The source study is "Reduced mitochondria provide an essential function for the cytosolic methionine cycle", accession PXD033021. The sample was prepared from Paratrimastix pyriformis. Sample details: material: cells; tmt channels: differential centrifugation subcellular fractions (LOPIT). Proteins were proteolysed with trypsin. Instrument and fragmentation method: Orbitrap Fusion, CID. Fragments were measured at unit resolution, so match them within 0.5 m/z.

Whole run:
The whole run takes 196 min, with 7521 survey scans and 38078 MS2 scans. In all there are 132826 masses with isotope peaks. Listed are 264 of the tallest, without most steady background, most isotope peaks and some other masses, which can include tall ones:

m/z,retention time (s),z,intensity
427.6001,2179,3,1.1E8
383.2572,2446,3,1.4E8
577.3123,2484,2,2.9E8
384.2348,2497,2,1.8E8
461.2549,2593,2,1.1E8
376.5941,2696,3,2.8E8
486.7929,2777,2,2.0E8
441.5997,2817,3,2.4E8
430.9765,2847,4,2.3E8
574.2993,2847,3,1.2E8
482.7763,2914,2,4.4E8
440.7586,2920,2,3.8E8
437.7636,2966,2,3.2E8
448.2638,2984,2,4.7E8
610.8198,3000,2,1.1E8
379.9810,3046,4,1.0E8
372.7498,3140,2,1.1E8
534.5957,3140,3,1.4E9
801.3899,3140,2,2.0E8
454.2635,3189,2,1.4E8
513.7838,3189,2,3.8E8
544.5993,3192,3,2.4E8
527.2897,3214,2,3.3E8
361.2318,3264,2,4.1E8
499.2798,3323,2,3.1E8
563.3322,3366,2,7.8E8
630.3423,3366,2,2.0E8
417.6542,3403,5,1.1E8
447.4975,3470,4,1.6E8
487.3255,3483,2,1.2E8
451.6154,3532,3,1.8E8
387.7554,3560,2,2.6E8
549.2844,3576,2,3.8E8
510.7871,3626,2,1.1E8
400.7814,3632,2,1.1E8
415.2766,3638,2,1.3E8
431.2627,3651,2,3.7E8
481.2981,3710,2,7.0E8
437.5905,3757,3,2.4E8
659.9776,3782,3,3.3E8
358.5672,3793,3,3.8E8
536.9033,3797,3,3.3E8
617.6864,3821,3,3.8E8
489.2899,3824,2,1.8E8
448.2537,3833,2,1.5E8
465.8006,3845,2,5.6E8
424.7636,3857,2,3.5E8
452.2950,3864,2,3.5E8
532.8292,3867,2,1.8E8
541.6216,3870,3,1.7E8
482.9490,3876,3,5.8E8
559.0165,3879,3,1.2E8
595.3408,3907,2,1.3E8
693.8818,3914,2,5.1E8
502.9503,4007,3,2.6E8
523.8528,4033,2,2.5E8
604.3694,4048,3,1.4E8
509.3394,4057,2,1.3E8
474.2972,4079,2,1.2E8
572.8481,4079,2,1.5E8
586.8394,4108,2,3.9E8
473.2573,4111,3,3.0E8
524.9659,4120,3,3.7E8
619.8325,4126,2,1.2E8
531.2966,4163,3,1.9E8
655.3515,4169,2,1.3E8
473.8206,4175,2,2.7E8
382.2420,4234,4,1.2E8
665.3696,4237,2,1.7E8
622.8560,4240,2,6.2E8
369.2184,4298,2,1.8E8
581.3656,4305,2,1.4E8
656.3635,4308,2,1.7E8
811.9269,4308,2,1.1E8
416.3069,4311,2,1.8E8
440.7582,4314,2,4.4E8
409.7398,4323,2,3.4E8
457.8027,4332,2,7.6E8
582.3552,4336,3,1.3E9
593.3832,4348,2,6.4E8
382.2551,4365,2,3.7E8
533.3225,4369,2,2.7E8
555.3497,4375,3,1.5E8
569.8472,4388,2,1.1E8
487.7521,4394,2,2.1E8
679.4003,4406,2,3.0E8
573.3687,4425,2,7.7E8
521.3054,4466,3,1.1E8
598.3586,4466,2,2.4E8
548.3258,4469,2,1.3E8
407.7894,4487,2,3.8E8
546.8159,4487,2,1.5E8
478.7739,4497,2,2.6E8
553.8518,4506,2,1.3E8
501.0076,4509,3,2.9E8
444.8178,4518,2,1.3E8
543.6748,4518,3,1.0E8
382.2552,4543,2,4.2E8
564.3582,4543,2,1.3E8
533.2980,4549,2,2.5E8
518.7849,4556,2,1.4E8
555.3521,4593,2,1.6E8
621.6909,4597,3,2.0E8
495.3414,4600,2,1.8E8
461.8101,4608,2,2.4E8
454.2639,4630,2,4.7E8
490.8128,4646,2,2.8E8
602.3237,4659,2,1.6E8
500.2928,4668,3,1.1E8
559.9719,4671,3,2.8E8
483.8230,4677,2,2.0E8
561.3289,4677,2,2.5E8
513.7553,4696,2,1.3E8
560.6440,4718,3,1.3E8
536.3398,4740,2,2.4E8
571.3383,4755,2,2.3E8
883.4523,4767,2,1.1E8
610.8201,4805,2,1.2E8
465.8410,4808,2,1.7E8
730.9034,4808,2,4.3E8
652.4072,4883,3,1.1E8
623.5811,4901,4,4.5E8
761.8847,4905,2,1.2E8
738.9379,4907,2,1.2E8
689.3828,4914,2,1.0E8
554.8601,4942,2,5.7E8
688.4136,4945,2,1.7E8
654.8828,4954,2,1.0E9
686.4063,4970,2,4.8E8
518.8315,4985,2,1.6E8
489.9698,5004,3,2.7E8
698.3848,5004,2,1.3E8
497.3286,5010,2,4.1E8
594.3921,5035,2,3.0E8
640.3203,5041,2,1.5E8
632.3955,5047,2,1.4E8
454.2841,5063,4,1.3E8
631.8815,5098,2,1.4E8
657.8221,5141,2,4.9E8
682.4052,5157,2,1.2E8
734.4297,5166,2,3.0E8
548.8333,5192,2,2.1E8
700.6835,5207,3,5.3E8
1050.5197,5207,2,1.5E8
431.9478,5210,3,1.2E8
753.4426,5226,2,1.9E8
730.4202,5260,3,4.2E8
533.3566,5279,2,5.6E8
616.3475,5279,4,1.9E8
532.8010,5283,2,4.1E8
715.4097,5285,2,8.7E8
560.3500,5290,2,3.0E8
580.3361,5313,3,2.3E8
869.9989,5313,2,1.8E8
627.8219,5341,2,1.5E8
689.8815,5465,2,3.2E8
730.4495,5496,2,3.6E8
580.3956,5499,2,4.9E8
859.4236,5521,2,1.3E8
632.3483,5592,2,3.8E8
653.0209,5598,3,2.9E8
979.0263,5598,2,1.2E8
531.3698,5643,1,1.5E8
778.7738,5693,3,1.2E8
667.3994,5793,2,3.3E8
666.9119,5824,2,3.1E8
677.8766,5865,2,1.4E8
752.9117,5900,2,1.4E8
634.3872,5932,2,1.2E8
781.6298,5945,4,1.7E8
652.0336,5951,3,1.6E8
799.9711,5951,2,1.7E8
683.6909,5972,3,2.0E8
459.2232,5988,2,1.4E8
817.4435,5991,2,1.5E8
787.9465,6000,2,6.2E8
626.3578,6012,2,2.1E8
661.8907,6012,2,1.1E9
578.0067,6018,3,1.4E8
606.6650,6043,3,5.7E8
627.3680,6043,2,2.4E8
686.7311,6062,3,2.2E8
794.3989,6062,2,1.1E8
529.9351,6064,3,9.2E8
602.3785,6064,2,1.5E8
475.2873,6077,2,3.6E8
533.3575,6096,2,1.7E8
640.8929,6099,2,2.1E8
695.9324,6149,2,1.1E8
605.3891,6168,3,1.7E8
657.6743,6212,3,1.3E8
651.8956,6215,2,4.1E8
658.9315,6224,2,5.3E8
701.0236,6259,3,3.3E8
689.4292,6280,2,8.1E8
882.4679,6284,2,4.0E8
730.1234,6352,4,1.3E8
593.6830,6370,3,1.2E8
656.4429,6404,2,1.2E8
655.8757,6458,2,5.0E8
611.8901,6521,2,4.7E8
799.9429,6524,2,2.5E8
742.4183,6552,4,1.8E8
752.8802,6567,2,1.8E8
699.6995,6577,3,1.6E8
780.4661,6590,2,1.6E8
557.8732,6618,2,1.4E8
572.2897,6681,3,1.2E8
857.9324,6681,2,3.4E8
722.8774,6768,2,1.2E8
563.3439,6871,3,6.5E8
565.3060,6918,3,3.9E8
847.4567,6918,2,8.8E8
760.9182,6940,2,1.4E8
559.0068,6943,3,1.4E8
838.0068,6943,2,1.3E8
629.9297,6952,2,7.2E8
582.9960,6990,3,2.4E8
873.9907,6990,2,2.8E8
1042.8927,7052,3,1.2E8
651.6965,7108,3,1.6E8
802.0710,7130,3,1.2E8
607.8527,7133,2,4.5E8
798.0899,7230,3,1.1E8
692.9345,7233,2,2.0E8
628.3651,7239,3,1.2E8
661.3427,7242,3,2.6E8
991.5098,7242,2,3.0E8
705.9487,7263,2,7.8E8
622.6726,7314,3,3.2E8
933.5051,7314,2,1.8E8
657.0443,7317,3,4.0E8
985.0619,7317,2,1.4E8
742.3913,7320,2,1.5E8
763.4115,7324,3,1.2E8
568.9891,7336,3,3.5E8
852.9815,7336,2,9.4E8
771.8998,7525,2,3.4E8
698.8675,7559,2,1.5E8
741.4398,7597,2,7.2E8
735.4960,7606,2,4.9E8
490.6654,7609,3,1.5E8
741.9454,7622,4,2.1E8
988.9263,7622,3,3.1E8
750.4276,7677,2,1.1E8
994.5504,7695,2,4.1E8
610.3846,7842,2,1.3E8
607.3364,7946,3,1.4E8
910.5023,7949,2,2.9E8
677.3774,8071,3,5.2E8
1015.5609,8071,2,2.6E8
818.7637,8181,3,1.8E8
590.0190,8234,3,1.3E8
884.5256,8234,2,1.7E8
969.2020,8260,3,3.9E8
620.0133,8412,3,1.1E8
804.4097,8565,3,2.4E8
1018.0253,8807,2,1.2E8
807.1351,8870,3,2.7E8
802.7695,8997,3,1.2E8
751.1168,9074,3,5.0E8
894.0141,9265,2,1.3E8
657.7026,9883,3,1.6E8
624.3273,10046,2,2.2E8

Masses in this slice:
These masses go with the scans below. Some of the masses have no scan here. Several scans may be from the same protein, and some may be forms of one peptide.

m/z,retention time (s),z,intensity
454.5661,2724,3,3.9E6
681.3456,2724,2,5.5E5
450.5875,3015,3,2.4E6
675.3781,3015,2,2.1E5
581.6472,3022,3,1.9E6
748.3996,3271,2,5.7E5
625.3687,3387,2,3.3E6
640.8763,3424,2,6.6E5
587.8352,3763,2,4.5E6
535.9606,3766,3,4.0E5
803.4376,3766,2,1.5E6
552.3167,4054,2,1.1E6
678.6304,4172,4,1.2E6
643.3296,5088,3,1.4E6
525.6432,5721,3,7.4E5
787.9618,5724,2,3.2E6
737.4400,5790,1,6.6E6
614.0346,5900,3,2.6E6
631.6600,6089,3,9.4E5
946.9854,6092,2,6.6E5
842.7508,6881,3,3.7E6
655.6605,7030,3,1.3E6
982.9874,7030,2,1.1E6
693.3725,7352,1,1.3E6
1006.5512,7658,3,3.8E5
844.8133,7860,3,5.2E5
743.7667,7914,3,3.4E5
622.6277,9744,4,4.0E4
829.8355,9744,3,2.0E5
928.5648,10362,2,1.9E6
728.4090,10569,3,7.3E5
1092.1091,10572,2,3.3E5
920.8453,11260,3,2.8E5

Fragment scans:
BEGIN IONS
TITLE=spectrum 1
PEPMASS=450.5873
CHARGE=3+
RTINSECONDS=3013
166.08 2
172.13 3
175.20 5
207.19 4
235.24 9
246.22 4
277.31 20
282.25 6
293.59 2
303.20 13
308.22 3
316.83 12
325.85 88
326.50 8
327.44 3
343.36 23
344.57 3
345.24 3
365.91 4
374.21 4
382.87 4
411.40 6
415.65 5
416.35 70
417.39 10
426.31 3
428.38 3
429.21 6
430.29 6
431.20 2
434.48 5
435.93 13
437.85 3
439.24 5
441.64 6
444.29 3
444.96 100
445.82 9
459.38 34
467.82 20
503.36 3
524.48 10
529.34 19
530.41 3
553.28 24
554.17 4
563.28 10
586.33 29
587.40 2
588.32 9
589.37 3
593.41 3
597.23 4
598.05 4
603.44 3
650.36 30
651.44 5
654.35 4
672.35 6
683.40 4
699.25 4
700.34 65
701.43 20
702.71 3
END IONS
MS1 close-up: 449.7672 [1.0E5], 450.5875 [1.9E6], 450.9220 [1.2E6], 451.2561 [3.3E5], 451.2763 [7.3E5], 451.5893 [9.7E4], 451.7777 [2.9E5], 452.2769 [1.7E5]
Suggested sequence: [TMT6plex]-DALGNPHLQR (0.99)
Annotated peaks: {"prec-H2O^3+": 444.96, "y_5^2+": 325.85, "y_3": 416.35, "b_5": 700.34, "y_5": 650.36, "b_4": 586.33, "y_4": 553.28, "b_5 M+1": 701.43, "y_8^2+ or b_7^2+": 467.82, "y_4^2+": 277.31, "b_3": 529.34, "y_2": 303.20, "b_8^2+": 524.48, "y_3 M+1": 417.39, "b_9^2+": 588.32, "y_1": 175.20, "y_5 M+1": 651.44, "y_4 M+1": 554.17, "y_9^2+": 503.36, "b_3 M+1": 530.41, "b_1": 345.24, "b_4 M+1": 587.40}

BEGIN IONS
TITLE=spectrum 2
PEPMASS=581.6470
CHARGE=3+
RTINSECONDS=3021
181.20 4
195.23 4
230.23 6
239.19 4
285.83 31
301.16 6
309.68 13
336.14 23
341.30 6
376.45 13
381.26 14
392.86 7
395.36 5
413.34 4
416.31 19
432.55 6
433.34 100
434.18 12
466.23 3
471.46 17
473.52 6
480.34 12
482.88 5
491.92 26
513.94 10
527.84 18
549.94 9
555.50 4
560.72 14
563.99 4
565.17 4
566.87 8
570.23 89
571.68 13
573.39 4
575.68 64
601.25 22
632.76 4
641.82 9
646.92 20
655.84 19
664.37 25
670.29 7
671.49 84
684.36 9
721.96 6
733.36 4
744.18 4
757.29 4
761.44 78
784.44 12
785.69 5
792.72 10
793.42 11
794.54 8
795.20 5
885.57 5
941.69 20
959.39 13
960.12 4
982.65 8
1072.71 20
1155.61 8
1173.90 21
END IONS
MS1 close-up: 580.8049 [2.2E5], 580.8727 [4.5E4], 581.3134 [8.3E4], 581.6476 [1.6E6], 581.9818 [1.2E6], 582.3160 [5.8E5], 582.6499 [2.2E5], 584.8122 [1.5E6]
Suggested sequence: [TMT6plex]-ADGQC[Carbamidomethyl]PTITHGK[TMT6plex] (0.99)
Annotated peaks: {"y_2": 433.34, "y_3": 570.23, "y_4": 671.49, "b_5": 761.44, "prec-H2O^3+": 575.68, "y_3^2+": 285.83, "y_7^2+": 491.92, "y_10^2+": 664.37, "b_4": 601.25, "b_9": 1173.90, "b_8": 1072.71, "b_10-H2O^2+": 646.92, "b_2": 416.31, "b_8-H2O^2+": 527.84, "b_7-H2O^2+": 471.46, "b_7": 959.39, "y_1": 376.45, "b_7^2+": 480.34, "y_5": 784.44, "y_2 M+1": 434.18, "b_11^2+": 684.36, "y_7": 982.65, "b_9-H2O": 1155.61, "y_5^2+": 392.86, "b_3": 473.52, "y_11^2+": 721.96, "y_7-H2O^2+": 482.88, "y_6": 885.57, "a_4": 573.39}

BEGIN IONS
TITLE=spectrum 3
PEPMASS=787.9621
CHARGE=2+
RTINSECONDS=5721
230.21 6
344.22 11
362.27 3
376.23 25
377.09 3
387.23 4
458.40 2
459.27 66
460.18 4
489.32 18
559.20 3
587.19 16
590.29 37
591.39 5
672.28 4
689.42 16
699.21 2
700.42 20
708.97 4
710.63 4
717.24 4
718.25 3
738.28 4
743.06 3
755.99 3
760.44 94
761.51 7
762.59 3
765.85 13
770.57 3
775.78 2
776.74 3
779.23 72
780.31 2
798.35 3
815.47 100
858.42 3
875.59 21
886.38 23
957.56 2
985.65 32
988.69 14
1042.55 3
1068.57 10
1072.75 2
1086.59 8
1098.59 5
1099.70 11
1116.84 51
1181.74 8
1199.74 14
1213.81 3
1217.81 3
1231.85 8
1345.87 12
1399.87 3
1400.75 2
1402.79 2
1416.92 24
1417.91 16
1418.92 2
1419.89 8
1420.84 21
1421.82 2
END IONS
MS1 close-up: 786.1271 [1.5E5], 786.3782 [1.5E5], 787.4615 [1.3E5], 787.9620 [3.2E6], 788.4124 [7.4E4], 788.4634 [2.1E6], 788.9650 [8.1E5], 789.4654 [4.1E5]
Suggested sequence: [TMT6plex]-NDQLDAVTLK[TMT6plex] (0.99)
Annotated peaks: {"b_5": 815.47, "y_5": 760.44, "prec-H2O^2+": 779.23, "b_2": 459.27, "y_8": 1116.84, "y_3": 590.29, "b_7": 985.65, "y_1": 376.23, "b_6": 886.38, "y_6": 875.59, "b_4": 700.42, "y_2": 489.32, "b_3": 587.19, "y_4": 689.42, "y_7": 988.69, "b_9": 1199.74, "y_8-NH3": 1099.70, "b_1": 344.22, "b_8-H2O": 1068.57, "b_8": 1086.59, "y_9": 1231.85, "b_9-H2O": 1181.74, "y_5 M+1": 761.51, "y_8-H2O": 1098.59, "y_3 M+1": 591.39, "b_2 M+1": 460.18, "y_1 M+1": 377.09, "b_5-NH3": 798.35, "y_9-H2O": 1213.81}

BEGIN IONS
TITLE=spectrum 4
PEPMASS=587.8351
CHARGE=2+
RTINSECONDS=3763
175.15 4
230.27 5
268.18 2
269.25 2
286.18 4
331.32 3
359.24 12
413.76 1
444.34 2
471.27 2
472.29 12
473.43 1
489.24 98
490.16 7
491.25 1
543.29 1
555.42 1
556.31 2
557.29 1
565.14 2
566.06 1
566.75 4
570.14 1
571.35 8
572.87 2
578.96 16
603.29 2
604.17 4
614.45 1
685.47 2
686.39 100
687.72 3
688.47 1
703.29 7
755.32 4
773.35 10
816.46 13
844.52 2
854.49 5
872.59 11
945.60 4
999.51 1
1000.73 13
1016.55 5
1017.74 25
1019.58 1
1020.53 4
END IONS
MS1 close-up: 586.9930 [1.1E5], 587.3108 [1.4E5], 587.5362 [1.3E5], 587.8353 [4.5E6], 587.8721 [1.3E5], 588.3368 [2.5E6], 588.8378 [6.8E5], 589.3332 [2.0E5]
Suggested sequence: [TMT6plex]-EITDQLAR (0.70) / [TMT6plex]-ETQDILAR (0.10) / [TMT6plex]-LEAETVQR (0.05)
Annotated peaks under the best match: {"y_6-NH3": 686.39, "prec-H2O^2+": 578.96, "b_7": 1000.73, "y_7 or b_5": 816.46, "b_2": 472.29, "b_1 or y_3": 359.24, "y_6": 703.29, "y_1": 175.15, "a_1": 331.32, "b_3-NH3": 556.31, "y_6-H2O": 685.47, "a_2": 444.34, "b_2 M+1": 473.43}

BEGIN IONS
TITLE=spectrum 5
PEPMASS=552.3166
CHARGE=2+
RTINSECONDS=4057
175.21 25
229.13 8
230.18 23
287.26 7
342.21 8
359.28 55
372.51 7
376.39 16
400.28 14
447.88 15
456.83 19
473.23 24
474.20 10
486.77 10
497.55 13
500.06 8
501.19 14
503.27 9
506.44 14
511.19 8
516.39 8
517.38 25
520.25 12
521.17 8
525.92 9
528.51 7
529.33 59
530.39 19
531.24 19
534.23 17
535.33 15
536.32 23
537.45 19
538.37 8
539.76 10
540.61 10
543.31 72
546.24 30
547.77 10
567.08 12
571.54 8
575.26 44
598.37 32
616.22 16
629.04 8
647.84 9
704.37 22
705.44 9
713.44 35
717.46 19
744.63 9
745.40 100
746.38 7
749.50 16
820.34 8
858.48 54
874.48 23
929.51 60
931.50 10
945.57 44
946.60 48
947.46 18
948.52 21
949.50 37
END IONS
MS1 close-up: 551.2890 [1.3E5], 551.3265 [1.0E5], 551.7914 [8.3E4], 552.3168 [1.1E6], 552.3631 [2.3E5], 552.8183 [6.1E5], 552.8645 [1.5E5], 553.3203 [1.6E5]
Suggested sequence: [TMT6plex]-GLESELAR (0.99)
Annotated peaks: {"b_5": 745.40, "prec-H2O^2+": 543.31, "b_7": 929.51, "b_3": 529.33, "y_3": 359.28, "b_6": 858.48, "y_5": 575.26, "b_4-H2O": 598.37, "y_1": 175.21, "y_6": 704.37, "b_3 M+1": 530.39, "b_2": 400.28, "y_6 M+1": 705.44, "y_2-NH3": 229.13, "y_3-NH3": 342.21, "b_5 M+1": 746.38, "b_1": 287.26}

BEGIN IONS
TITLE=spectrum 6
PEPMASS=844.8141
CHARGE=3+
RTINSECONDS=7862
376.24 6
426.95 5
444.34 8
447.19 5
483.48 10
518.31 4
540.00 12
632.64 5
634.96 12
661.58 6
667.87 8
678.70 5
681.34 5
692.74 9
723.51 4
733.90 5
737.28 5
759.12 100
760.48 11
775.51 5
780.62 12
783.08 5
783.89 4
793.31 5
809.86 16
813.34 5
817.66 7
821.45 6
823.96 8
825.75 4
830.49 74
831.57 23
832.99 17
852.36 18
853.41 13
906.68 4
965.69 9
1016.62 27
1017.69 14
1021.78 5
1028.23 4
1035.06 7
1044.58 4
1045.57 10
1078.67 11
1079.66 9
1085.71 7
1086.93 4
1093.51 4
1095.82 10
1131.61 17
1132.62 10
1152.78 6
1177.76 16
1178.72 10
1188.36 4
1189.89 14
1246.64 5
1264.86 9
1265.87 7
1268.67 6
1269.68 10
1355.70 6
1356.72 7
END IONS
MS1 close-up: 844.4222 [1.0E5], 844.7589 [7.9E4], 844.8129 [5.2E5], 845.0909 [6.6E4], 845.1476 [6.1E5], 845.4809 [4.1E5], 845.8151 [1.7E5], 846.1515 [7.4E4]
Suggested sequence: [TMT6plex]-ITPPVDILVSHDWPTNAAK[TMT6plex] (0.99)
Annotated peaks: {"b_12^2+": 759.12, "y_6": 830.49, "y_7": 1016.62, "y_6 M+1": 831.57, "b_13^2+ or b_6": 852.36, "y_8": 1131.61, "b_9": 1177.76, "y_7 M+1": 1017.69, "y_9^2+": 634.96, "b_8^2+": 540.00, "b_8": 1078.67, "y_8 M+1": 1132.62, "b_9 M+1": 1178.72, "b_7^2+": 483.48, "y_18^2+": 1095.82, "b_10": 1264.86, "b_7": 965.69, "b_8 M+1": 1079.66, "b_2": 444.34, "b_10 M+1": 1265.87, "y_9": 1268.67, "y_1": 376.24, "y_10": 1355.70, "y_12-H2O^2+": 775.51, "y_3": 518.31}

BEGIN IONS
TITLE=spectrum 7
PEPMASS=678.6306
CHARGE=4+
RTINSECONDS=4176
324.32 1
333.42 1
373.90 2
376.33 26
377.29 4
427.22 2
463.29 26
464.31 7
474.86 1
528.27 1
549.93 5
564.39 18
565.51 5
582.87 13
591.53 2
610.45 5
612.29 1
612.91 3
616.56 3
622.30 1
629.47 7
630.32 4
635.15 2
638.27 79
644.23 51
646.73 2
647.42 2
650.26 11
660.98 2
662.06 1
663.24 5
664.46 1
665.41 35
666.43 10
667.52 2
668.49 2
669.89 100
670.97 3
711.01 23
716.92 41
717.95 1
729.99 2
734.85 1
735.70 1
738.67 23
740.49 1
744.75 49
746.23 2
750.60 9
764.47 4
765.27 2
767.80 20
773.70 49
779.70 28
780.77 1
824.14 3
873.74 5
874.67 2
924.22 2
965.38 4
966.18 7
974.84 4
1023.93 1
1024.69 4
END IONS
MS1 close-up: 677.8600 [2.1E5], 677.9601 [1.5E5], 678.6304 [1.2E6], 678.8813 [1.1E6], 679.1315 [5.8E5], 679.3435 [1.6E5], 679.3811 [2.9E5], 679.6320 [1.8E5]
Suggested sequence: [TMT6plex]-C[Carbamidomethyl]K[TMT6plex]QPHDEPPVVTTVTTSK[TMT6plex] (0.99)
Annotated peaks: {"y_12^2+": 744.75, "b_15^3+": 716.92, "y_4": 665.41, "b_17^3+": 779.70, "y_2": 463.29, "y_1": 376.33, "y_3": 564.39, "y_9^2+": 582.87, "y_4 M+1": 666.43, "b_16^3+": 750.60, "y_2 M+1": 464.31, "b_11^2+": 873.74, "y_3 M+1": 565.51, "y_1 M+1": 377.29, "y_5": 764.47, "b_10^2+": 824.14, "y_4-H2O": 647.42, "y_5 M+1": 765.27}

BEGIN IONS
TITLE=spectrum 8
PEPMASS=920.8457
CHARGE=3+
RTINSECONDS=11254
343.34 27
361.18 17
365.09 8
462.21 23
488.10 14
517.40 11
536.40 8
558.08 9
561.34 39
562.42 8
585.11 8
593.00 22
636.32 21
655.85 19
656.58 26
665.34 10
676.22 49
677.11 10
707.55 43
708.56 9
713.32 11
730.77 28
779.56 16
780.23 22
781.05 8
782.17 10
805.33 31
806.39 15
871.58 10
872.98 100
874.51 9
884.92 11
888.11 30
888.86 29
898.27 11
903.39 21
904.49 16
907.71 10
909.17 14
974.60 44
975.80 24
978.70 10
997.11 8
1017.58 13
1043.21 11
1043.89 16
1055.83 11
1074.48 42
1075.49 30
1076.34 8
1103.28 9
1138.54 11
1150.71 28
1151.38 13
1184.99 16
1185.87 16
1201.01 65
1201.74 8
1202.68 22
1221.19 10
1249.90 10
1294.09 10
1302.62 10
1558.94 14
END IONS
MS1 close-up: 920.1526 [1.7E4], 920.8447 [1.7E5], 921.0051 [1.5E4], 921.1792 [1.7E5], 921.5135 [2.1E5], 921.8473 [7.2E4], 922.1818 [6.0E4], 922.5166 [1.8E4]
Suggested sequence: [TMT6plex]-LPPVAPVAPISGMVQGVIEDVTGER (0.99)
Annotated peaks: {"b_16^2+": 872.98, "b_22^2+": 1201.01, "y_6": 676.22, "b_8": 974.60, "b_5": 707.55, "y_10": 1074.48, "y_5": 561.34, "y_7": 805.33, "y_10 M+1": 1075.49, "b_13^2+": 730.77, "b_1": 343.34, "y_4": 462.21, "y_11": 1202.68, "b_4": 636.32, "b_7": 903.39, "b_12-H2O^2+": 655.85, "y_3": 361.18, "y_7 M+1": 806.39, "b_14": 1558.94, "y_9": 1017.58, "b_19^2+": 1043.21, "b_12^2+": 665.34, "b_24^2+": 1294.09, "b_18^2+": 978.70, "y_6 M+1": 677.11, "b_5 M+1": 708.56, "y_5 M+1": 562.42}

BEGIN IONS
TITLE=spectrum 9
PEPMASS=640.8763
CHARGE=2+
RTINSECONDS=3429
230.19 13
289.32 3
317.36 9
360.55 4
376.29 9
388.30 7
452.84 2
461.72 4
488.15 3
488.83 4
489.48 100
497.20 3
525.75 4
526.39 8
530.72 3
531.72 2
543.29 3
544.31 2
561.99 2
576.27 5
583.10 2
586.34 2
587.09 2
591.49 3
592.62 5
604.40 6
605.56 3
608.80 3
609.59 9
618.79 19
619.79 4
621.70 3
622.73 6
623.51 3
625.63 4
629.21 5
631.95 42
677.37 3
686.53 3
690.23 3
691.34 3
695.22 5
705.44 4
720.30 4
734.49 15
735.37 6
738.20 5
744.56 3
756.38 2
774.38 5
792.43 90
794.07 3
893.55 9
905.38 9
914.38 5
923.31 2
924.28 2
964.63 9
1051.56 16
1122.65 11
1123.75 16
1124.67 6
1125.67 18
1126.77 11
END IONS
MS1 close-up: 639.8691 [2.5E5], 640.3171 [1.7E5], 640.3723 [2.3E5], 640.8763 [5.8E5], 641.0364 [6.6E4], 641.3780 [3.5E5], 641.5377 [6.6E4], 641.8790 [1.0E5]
Suggested sequence: [TMT6plex]-SATSTDLK[TMT6plex] (0.99)
Annotated peaks: {"y_2": 489.48, "y_5 or b_6": 792.43, "prec-H2O^2+": 631.95, "b_1": 317.36, "y_7": 964.63, "y_1": 376.29, "y_6": 893.55, "b_7": 905.38, "b_2": 388.30, "y_3": 604.40, "b_6-H2O": 774.38, "b_4": 576.27, "y_4": 705.44, "b_5": 677.37, "y_3 M+1": 605.56, "a_1": 289.32, "y_3-H2O": 586.34}

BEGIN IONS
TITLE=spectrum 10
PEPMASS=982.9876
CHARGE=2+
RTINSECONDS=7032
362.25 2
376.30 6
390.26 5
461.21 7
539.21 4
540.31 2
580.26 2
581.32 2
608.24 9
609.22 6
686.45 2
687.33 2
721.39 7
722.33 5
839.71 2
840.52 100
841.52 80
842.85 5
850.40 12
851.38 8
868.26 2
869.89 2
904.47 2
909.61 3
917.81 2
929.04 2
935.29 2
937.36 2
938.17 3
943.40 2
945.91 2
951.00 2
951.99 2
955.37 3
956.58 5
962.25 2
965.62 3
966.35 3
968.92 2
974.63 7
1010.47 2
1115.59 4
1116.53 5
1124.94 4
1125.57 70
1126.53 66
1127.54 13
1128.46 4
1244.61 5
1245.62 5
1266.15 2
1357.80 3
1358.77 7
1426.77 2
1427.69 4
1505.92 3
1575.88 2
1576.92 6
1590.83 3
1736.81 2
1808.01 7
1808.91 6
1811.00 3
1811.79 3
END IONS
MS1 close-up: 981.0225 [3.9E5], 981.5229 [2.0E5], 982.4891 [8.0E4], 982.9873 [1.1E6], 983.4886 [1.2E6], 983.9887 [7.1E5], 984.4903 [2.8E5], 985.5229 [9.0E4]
Suggested sequence: [TMT6plex]-C[Carbamidomethyl]AFLEC[Carbamidomethyl]DPGFYK[TMT6plex] (0.99)
Annotated peaks: {"y_5": 840.52, "b_7": 1125.57, "b_5": 850.40, "b_3": 608.24, "b_5 M+1": 851.38, "b_4": 721.39, "b_2": 461.21, "y_1": 376.30, "y_8": 1244.61, "b_1": 390.26, "y_8 M+1": 1245.62, "y_7": 1115.59, "y_9": 1357.80, "a_1": 362.25, "y_3": 686.45, "b_6": 1010.47}

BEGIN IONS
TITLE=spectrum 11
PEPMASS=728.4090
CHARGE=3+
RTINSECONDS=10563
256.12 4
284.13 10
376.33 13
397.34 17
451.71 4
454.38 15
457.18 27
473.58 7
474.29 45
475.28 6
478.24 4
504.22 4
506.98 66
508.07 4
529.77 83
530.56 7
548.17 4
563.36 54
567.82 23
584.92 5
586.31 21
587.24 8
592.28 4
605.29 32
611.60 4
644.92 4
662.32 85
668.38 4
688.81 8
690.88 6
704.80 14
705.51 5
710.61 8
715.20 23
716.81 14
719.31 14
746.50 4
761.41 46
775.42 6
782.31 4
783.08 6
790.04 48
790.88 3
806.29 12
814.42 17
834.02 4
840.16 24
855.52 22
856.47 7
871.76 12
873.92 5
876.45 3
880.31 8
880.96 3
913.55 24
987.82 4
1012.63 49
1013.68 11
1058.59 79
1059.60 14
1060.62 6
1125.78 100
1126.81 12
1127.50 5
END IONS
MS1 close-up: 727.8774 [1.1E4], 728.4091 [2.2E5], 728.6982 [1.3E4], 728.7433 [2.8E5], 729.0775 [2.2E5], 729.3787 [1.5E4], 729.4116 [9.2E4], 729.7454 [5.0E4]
Suggested sequence: [TMT6plex]-LEGIGDVVLPWLGMPTTR (0.99)
Annotated peaks: {"b_9": 1125.78, "y_6": 662.32, "y_9^2+": 529.77, "y_9": 1058.59, "b_8^2+": 506.98, "b_9^2+": 563.36, "b_8": 1012.63, "b_13^2+": 790.04, "b_12^2+": 761.41, "y_4": 474.29, "y_5": 605.29, "y_4-NH3 or b_7^2+": 457.18, "b_7": 913.55, "b_14^2+": 855.52, "y_10^2+": 586.31, "b_6": 814.42, "b_2-H2O": 454.38, "b_11^2+": 704.80, "y_9 M+1": 1059.60, "b_9 M+1": 1126.81, "b_8 M+1": 1013.68, "y_7": 775.42, "y_4 M+1": 475.28}

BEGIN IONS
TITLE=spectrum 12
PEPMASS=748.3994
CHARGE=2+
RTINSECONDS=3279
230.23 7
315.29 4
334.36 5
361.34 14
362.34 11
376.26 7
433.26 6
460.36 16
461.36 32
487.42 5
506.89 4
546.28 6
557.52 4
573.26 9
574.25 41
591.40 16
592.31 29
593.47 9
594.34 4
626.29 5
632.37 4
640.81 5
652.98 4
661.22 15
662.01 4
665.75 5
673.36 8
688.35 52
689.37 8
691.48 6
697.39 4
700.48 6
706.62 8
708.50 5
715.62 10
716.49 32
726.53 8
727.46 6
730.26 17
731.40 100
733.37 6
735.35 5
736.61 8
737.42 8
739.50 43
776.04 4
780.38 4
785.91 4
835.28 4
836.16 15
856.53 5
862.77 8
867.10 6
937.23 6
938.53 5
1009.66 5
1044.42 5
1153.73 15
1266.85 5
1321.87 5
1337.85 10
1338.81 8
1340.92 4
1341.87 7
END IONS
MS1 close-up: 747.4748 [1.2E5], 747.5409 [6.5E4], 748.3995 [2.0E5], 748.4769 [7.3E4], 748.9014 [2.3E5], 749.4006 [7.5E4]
Suggested sequence: [TMT6plex]-LGSAASSATSSATR (0.80) / anything else (0.20)
Annotated peaks: {"a_6": 688.35, "prec-H2O^2+": 739.50, "b_6": 716.49, "y_13": 1153.73, "b_3": 487.42, "y_10": 938.53, "b_10-H2O": 1044.42, "b_13": 1321.87, "b_8-H2O": 856.53, "y_11": 1009.66, "a_1": 315.29, "y_8": 780.38}

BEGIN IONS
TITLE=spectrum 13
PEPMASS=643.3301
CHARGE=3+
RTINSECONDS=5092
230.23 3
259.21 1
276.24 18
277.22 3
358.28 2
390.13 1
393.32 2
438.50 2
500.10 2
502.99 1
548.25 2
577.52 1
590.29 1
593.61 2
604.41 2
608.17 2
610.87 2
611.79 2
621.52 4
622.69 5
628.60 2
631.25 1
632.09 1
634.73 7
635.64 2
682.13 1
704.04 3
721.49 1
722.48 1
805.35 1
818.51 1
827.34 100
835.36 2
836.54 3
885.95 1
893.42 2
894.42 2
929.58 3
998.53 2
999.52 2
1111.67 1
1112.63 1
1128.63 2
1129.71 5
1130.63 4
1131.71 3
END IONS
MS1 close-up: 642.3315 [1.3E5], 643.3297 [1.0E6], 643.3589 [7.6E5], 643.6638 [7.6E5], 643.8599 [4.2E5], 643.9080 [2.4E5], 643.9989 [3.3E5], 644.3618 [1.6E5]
Suggested sequence: [TMT6plex]-NFIRDETTTVMDTR (0.99)
Annotated peaks: {"b_12^2+": 827.34, "y_2": 276.24, "y_5": 621.52, "b_10^2+": 704.04, "b_5^2+": 438.50}

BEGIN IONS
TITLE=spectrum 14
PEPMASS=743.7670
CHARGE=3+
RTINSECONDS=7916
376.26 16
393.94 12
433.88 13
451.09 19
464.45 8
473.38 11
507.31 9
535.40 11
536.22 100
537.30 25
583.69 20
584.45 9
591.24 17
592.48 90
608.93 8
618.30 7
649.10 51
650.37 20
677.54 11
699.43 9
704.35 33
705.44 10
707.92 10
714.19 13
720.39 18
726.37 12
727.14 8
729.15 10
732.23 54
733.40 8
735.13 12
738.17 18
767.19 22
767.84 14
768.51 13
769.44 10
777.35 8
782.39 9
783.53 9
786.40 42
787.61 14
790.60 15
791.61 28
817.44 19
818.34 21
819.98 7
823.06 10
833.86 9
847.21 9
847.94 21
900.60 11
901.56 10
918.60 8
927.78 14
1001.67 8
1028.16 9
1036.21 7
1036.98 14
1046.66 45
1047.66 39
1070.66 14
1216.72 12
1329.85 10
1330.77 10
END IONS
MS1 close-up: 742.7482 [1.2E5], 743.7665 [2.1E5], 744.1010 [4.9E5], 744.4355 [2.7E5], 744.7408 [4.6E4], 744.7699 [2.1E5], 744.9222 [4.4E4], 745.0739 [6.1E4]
Suggested sequence: [TMT6plex]-TFIIINDIGLNHLC[Carbamidomethyl]K[TMT6plex] (0.99)
Annotated peaks: {"y_2": 536.22, "y_8^2+": 592.48, "b_7": 1046.66, "y_4": 786.40, "b_4": 704.35, "y_2 M+1": 537.30, "b_13^2+": 847.94, "b_5": 817.44, "b_3": 591.24, "y_1": 376.26, "y_7": 1070.66, "b_9": 1216.72, "b_4 M+1": 705.44, "b_10": 1329.85, "y_6^2+": 507.31, "b_9^2+": 608.93, "b_14-H2O^2+": 918.60, "y_12^2+": 819.98}

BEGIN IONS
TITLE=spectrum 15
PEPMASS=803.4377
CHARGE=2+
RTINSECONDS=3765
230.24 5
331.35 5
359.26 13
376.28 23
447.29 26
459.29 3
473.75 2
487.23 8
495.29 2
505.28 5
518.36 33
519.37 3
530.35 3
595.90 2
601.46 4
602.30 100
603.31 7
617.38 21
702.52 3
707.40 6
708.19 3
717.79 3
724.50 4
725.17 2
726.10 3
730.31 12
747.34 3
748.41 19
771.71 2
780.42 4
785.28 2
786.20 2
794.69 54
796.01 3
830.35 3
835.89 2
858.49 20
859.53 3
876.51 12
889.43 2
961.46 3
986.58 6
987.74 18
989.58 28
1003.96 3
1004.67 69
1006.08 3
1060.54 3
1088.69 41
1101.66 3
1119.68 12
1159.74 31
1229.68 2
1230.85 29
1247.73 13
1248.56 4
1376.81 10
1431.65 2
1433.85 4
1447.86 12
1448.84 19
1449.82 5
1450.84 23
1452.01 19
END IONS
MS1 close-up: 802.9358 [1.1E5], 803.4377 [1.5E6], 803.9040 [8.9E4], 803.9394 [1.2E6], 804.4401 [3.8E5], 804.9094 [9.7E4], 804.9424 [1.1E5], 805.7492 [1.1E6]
Suggested sequence: [TMT6plex]-EQDQQMVAAK[TMT6plex] (0.99)
Annotated peaks: {"b_3": 602.30, "y_7": 1004.67, "prec-H2O^2+": 794.69, "b_7": 1088.69, "y_3": 518.36, "b_8": 1159.74, "b_9 or y_9-NH3": 1230.85, "b_6": 989.58, "y_2": 447.29, "y_1": 376.28, "y_4": 617.38, "b_5": 858.49, "y_5": 748.41, "y_9": 1247.73, "b_1": 359.26, "y_6": 876.51, "b_4": 730.31, "y_8": 1119.68, "b_2": 487.23, "b_3 M+1": 603.31, "y_7-H2O": 986.58, "a_1": 331.35, "y_9 M+1": 1248.56, "a_6": 961.46, "y_3 M+1": 519.37, "a_5": 830.35, "y_8-H2O": 1101.66, "a_4": 702.52, "a_7": 1060.54, "a_2": 459.29, "y_9-H2O": 1229.68}

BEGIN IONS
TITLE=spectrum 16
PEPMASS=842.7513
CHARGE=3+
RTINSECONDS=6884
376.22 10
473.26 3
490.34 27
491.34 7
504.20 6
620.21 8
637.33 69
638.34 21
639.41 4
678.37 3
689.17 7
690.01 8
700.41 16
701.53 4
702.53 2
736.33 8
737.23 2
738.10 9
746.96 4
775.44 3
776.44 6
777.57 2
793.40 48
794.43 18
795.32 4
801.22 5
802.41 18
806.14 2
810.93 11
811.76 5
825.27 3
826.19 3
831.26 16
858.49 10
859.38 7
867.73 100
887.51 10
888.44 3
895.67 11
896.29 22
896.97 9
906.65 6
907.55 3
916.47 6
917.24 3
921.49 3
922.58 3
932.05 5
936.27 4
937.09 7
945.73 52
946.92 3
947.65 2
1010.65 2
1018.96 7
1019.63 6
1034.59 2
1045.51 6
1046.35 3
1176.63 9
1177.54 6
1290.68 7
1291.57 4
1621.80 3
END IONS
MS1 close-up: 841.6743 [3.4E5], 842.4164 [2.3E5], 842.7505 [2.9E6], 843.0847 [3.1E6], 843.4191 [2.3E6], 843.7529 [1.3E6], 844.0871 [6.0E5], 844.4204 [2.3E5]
Suggested sequence: [TMT6plex]-NC[Carbamidomethyl]PVTDEMNSDQLGVFNK[TMT6plex] (0.99)
Annotated peaks: {"b_13^2+": 867.73, "y_3": 637.33, "b_15^2+": 945.73, "y_5": 793.40, "y_2": 490.34, "b_14^2+": 896.29, "y_3 M+1": 638.34, "y_5 M+1": 794.43, "b_4": 700.41, "b_12^2+": 810.93, "y_1": 376.22, "b_13-H2O^2+": 858.49, "b_8": 1176.63, "b_11-H2O^2+": 738.10, "y_4": 736.33, "b_9": 1290.68, "b_16^2+": 1018.96, "y_2 M+1": 491.34, "b_7": 1045.51, "b_8 M+1": 1177.54, "b_2": 504.20, "y_6": 906.65, "y_5-NH3": 776.44, "b_6": 916.47, "b_5": 801.22, "b_9 M+1": 1291.57, "b_4 M+1": 701.53, "b_11^2+": 746.96, "y_5-H2O": 775.44, "y_6 M+1": 907.55, "b_7 M+1": 1046.35, "y_2-NH3": 473.26, "y_5-NH3 M+1": 777.57, "y_4 M+1": 737.23, "y_12^2+": 806.14, "y_7": 1034.59}

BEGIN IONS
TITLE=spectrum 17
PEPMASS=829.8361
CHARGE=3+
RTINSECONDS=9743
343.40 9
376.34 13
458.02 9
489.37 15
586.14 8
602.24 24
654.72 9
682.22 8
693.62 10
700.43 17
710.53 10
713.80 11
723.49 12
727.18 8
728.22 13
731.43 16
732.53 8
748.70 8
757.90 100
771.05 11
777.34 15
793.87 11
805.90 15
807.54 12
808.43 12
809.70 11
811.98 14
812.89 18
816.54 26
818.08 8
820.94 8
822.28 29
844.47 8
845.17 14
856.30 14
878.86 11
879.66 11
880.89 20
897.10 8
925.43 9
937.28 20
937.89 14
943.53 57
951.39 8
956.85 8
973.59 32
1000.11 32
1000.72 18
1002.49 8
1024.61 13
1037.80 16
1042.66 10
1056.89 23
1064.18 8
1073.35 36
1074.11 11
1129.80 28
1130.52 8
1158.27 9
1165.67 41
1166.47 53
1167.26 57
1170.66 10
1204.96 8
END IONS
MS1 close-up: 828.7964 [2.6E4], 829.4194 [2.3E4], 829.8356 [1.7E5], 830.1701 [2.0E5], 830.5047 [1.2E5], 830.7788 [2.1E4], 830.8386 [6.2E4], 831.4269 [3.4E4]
Suggested sequence: [TMT6plex]-LAAELESVK[TMT6plex]DELELLK[TMT6plex] (0.99)
Annotated peaks: {"b_10^2+": 757.90, "b_7 or b_13^2+": 943.53, "y_15^2+": 1073.35, "b_14^2+": 1000.11, "y_6": 973.59, "y_10^2+": 816.54, "b_15^2+": 1056.89, "b_9^2+": 700.43, "y_4": 731.43, "y_14^2+": 1037.80, "y_2": 489.37, "y_12^2+": 937.89, "y_1": 376.34, "b_8-H2O": 1024.61, "y_8^2+": 723.49, "b_8": 1042.66, "y_5": 844.47, "y_13^2+": 1002.49, "y_4 M+1": 732.53, "y_15-H2O^2+": 1064.18}

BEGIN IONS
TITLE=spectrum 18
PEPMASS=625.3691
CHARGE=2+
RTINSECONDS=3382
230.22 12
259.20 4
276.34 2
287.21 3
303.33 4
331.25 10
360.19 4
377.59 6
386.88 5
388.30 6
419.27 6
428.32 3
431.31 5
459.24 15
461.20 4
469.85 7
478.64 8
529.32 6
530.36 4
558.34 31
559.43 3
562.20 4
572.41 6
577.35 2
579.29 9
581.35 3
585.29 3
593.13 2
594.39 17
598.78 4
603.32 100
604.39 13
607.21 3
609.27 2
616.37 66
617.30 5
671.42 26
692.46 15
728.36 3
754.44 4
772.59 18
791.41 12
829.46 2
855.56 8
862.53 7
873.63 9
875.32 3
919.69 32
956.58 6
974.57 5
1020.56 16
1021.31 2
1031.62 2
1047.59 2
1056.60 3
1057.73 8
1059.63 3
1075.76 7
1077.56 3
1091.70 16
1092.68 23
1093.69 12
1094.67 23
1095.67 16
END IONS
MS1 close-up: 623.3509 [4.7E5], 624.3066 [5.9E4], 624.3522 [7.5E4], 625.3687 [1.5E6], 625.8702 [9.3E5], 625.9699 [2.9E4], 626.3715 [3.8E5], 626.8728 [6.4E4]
Suggested sequence: [TMT6plex]-TGAVITTTTR (0.99)
Annotated peaks: {"prec-H2O^2+": 616.37, "y_9": 919.69, "b_4": 558.34, "b_5": 671.42, "b_6": 772.59, "y_6": 692.46, "b_3": 459.24, "y_7": 791.41, "b_1": 331.25, "b_7": 873.63, "y_5": 579.29, "b_9-H2O": 1057.73, "b_7-H2O": 855.56, "y_8": 862.53, "b_9": 1075.76, "b_8-H2O": 956.58, "b_2": 388.30, "b_8": 974.57, "a_3": 431.31, "a_1": 303.33, "y_4-NH3": 461.20, "b_6-H2O": 754.44, "y_2-NH3": 259.20, "b_4 M+1": 559.43, "y_2": 276.34, "a_9": 1047.59}

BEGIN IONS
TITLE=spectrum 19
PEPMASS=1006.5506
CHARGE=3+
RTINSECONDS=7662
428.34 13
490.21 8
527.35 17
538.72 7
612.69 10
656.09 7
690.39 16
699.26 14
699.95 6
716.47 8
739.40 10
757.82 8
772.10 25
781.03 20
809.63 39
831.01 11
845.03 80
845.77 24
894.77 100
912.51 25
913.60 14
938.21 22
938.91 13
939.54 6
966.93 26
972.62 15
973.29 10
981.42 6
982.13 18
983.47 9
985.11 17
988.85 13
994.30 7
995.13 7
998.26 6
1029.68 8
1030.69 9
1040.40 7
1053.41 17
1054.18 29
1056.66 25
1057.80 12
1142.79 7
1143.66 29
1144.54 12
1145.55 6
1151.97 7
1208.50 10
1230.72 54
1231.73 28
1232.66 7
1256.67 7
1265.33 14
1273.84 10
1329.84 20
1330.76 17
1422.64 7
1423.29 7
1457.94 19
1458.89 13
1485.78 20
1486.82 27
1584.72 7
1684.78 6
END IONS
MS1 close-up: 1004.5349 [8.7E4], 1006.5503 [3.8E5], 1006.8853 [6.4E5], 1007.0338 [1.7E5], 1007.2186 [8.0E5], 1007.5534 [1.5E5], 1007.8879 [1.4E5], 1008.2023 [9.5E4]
Suggested sequence: [TMT6plex]-K[TMT6plex]SPGFTFSSYGAVSSGSPVLLSIDR (0.99)
Annotated peaks: {"b_13^2+": 894.77, "b_12^2+": 845.03, "y_12": 1230.72, "b_11^2+": 809.63, "y_11": 1143.66, "y_12 M+1": 1231.73, "y_8": 912.51, "y_10": 1056.66, "b_14^2+": 938.21, "y_13": 1329.84, "b_10^2+": 781.03, "y_15": 1457.94, "y_13 M+1": 1330.76, "b_17^2+": 1053.41, "b_15-H2O^2+": 972.62, "y_8 M+1": 913.60, "y_15 M+1": 1458.89, "y_11 M+1": 1144.54, "y_10 M+1": 1057.80, "b_20^2+": 1208.50, "b_7^2+": 612.69, "y_4": 490.21, "y_6": 716.47, "b_19^2+": 1151.97, "b_24^2+": 1422.64, "b_8^2+": 656.09, "b_19-H2O^2+": 1142.79}

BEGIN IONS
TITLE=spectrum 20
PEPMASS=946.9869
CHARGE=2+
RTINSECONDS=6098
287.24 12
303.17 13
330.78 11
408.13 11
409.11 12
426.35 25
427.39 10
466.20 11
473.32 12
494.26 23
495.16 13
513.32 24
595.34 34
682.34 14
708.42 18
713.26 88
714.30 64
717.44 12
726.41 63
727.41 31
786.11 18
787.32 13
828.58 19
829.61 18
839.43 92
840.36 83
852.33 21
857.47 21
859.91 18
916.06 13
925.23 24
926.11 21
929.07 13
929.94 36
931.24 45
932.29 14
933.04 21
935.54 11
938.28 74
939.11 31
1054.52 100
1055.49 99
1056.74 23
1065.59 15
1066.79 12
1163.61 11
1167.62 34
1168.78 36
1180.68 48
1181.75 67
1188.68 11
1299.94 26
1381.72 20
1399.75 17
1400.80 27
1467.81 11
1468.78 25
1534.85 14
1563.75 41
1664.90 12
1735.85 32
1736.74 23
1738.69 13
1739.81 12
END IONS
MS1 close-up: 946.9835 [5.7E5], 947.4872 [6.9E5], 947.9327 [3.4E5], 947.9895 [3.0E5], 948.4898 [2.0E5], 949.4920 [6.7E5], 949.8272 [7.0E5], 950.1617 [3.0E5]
Suggested sequence: [TMT6plex]-TYTMLPEDTVSPPGR (0.99)
Annotated peaks: {"y_10": 1054.52, "b_5": 839.43, "y_7": 713.26, "prec-H2O^2+": 938.28, "b_4": 726.41, "b_8": 1180.68, "y_11": 1167.62, "b_3": 595.34, "b_4 M+1": 727.41, "y_4": 426.35, "y_5": 513.32, "b_2": 494.26, "y_13-H2O": 1381.72, "y_8": 828.58, "b_4-H2O": 708.42, "y_13": 1399.75, "b_7": 1065.59, "a_1": 303.17, "b_7 M+1": 1066.79, "b_11": 1467.81, "a_2": 466.20}

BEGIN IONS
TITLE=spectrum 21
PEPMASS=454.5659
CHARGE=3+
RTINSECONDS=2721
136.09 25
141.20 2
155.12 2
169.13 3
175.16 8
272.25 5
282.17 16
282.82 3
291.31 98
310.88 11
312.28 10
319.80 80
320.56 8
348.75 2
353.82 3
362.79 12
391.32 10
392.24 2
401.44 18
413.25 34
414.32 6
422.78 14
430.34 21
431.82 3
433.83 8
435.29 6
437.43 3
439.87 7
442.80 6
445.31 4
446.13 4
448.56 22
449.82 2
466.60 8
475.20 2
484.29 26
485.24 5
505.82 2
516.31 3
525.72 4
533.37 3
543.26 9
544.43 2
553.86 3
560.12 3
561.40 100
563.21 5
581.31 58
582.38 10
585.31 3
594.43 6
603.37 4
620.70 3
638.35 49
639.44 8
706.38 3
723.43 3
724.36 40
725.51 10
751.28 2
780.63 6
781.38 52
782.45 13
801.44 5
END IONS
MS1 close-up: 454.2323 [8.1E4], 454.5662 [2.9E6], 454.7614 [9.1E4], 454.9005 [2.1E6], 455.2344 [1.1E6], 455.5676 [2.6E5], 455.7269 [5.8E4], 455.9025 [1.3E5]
Suggested sequence: [TMT6plex]-AEMYGPATHR (0.99)
Annotated peaks: {"b_3": 561.40, "y_5^2+": 291.31, "y_6^2+": 319.80, "y_5": 581.31, "b_5": 781.38, "y_6": 638.35, "b_4": 724.36, "y_3": 413.25, "y_4": 484.29, "imm(Y)": 136.09, "prec-H2O^3+": 448.56, "b_2": 430.34, "y_7^2+": 401.44, "y_5-H2O^2+": 282.17, "b_5 M+1": 782.45, "b_4^2+": 362.79, "y_6-H2O^2+": 310.88, "b_5^2+": 391.32, "y_5 M+1": 582.38, "y_2": 312.28, "b_4 M+1": 725.51, "b_3-H2O": 543.26, "y_6 M+1": 639.44, "y_1": 175.16, "b_9^2+": 594.43, "y_3 M+1": 414.32, "y_4 M+1": 485.24, "y_7": 801.44, "b_4-H2O": 706.38, "a_3": 533.37, "b_3-H2O M+1": 544.43}

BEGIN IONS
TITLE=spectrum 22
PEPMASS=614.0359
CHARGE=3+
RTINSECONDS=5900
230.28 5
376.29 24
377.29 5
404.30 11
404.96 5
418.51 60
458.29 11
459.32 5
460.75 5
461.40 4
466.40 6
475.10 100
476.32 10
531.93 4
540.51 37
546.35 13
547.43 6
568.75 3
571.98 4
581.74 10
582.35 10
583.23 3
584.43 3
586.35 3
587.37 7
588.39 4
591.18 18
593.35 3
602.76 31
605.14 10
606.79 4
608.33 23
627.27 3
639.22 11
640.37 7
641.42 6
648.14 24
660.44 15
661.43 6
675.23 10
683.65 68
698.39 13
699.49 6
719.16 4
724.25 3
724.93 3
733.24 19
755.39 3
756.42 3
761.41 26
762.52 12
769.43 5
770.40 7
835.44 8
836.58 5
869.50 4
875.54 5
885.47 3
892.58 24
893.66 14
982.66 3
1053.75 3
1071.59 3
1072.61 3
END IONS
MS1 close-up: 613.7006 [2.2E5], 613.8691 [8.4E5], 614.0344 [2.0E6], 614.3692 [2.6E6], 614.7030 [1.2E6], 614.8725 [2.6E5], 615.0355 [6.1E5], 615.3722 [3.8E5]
Suggested sequence: [TMT6plex]-QILNHLMTNAVK[TMT6plex] (0.99)
Annotated peaks: {"b_6^2+": 475.10, "b_10^2+": 683.65, "b_5^2+": 418.51, "b_7^2+": 540.51, "y_5": 761.41, "y_1": 376.29, "y_6": 892.58, "b_9^2+": 648.14, "prec-H2O^3+": 608.33, "b_8^2+": 591.18, "y_4": 660.44, "y_6 M+1": 893.66, "y_3": 546.35, "b_4": 698.39, "y_5 M+1": 762.52, "y_2-NH3": 458.29, "b_8-H2O^2+": 581.74, "b_5": 835.44, "y_3 M+1": 547.43, "b_4 M+1": 699.49, "y_4 M+1": 661.43, "y_1 M+1": 377.29, "b_5 M+1": 836.58, "y_8^2+": 571.98, "b_3": 584.43}

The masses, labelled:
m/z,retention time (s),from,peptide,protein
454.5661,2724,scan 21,[TMT6plex]-AEMYGPATHR,PAS domain S-box protein (A0ABQ8UHE1)
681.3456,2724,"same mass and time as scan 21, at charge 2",[TMT6plex]-AEMYGPATHR,PAS domain S-box protein (A0ABQ8UHE1)
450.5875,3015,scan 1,[TMT6plex]-DALGNPHLQR,Lariat debranching enzyme (A0ABQ8UQE0)
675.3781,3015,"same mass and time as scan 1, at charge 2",[TMT6plex]-DALGNPHLQR,Lariat debranching enzyme (A0ABQ8UQE0)
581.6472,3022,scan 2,[TMT6plex]-ADGQC[Carbamidomethyl]PTITHGK[TMT6plex],Maltase 1 (A0ABQ8UY51)
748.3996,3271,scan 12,[TMT6plex]-LGSAASSATSSATR (uncertain),"Golgin 84 (A0ABQ8UE72), if the peptide is right"
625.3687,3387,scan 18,[TMT6plex]-TGAVITTTTR,PAS domain S-box protein (A0ABQ8UHE1)
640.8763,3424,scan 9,[TMT6plex]-SATSTDLK[TMT6plex],PAS domain S-box protein (A0ABQ8UHE1)
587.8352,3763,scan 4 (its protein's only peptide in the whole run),[TMT6plex]-EITDQLAR (uncertain),"GRIP and Coiled-Coil Domain Containing 88 (A0ABQ8UUD3), if the peptide is right (rests on one peptide)"
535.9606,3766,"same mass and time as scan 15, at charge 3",[TMT6plex]-EQDQQMVAAK[TMT6plex],PAS domain S-box protein (A0ABQ8UHE1)
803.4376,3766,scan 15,[TMT6plex]-EQDQQMVAAK[TMT6plex],PAS domain S-box protein (A0ABQ8UHE1)
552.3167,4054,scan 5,[TMT6plex]-GLESELAR,Golgin 84 (A0ABQ8UE72)
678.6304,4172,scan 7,[TMT6plex]-C[Carbamidomethyl]K[TMT6plex]QPHDEPPVVTTVTTSK[TMT6plex],PAS domain S-box protein (A0ABQ8UHE1)
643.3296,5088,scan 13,[TMT6plex]-NFIRDETTTVMDTR,ABC3 transporter permease C-terminal domain-containing protein (A0ABQ8UQ25)
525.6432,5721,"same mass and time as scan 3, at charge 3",[TMT6plex]-NDQLDAVTLK[TMT6plex],Peptidase M10 metallopeptidase domain-containing protein (A0ABQ8UW57)
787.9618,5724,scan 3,[TMT6plex]-NDQLDAVTLK[TMT6plex],Peptidase M10 metallopeptidase domain-containing protein (A0ABQ8UW57)
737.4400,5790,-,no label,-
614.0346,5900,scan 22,[TMT6plex]-QILNHLMTNAVK[TMT6plex],PAS domain S-box protein (A0ABQ8UHE1)
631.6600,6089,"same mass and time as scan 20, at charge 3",[TMT6plex]-TYTMLPEDTVSPPGR,Maltase 1 (A0ABQ8UY51)
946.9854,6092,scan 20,[TMT6plex]-TYTMLPEDTVSPPGR,Maltase 1 (A0ABQ8UY51)
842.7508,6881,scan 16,[TMT6plex]-NC[Carbamidomethyl]PVTDEMNSDQLGVFNK[TMT6plex],Peptidase M10 metallopeptidase domain-containing protein (A0ABQ8UW57)
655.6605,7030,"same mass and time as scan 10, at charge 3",[TMT6plex]-C[Carbamidomethyl]AFLEC[Carbamidomethyl]DPGFYK[TMT6plex],Maltase 1 (A0ABQ8UY51)
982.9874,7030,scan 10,[TMT6plex]-C[Carbamidomethyl]AFLEC[Carbamidomethyl]DPGFYK[TMT6plex],Maltase 1 (A0ABQ8UY51)
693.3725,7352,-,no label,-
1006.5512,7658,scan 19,[TMT6plex]-K[TMT6plex]SPGFTFSSYGAVSSGSPVLLSIDR,ABC3 transporter permease C-terminal domain-containing protein (A0ABQ8UQ25)
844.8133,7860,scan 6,[TMT6plex]-ITPPVDILVSHDWPTNAAK[TMT6plex],Lariat debranching enzyme (A0ABQ8UQE0)
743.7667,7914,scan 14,[TMT6plex]-TFIIINDIGLNHLC[Carbamidomethyl]K[TMT6plex],Xenotropic and polytropic retrovirus receptor 1 (A0ABQ8UDK2)
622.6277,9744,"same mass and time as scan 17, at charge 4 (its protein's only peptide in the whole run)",[TMT6plex]-LAAELESVK[TMT6plex]DELELLK[TMT6plex],Dynein regulatory complex protein 12 (A0ABQ8UK95) (rests on one peptide)
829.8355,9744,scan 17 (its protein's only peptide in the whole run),[TMT6plex]-LAAELESVK[TMT6plex]DELELLK[TMT6plex],Dynein regulatory complex protein 12 (A0ABQ8UK95) (rests on one peptide)
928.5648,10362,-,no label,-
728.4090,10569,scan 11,[TMT6plex]-LEGIGDVVLPWLGMPTTR,Maltase 1 (A0ABQ8UY51)
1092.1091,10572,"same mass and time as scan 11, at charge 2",[TMT6plex]-LEGIGDVVLPWLGMPTTR,Maltase 1 (A0ABQ8UY51)
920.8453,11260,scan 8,[TMT6plex]-LPPVAPVAPISGMVQGVIEDVTGER,PAS domain S-box protein (A0ABQ8UHE1)

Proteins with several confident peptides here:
- Scans 1 and 6: 2 peptides of Lariat debranching enzyme (PAPYR_2422, A0ABQ8UQE0). These scans cover residues 166-184 and 205-214 of its 865 residues.
- Scans 2, 10, 11 and 20: 4 peptides of Maltase 1 (PAPYR_929, A0ABQ8UY51). These scans cover residues 258-275, 485-499, 693-704 and 721-732 of its 1672 residues.
- Scans 3 and 16: 2 peptides of Peptidase M10 metallopeptidase domain-containing protein (PAPYR_5, A0ABQ8UW57). These scans cover residues 78-87 and 100-117 of its 455 residues.
- Scans 7, 8, 9, 15, 18, 21 and 22: 7 peptides of PAS domain S-box protein (PAPYR_6182, A0ABQ8UHE1). These scans cover residues 867-901, 1011-1020, 1054-1065 and 1089-1124 of its 1732 residues.
- Scans 13 and 19: 2 peptides of ABC3 transporter permease C-terminal domain-containing protein (PAPYR_3178, A0ABQ8UQ25). These scans cover residues 891-915 and 967-980 of its 1127 residues.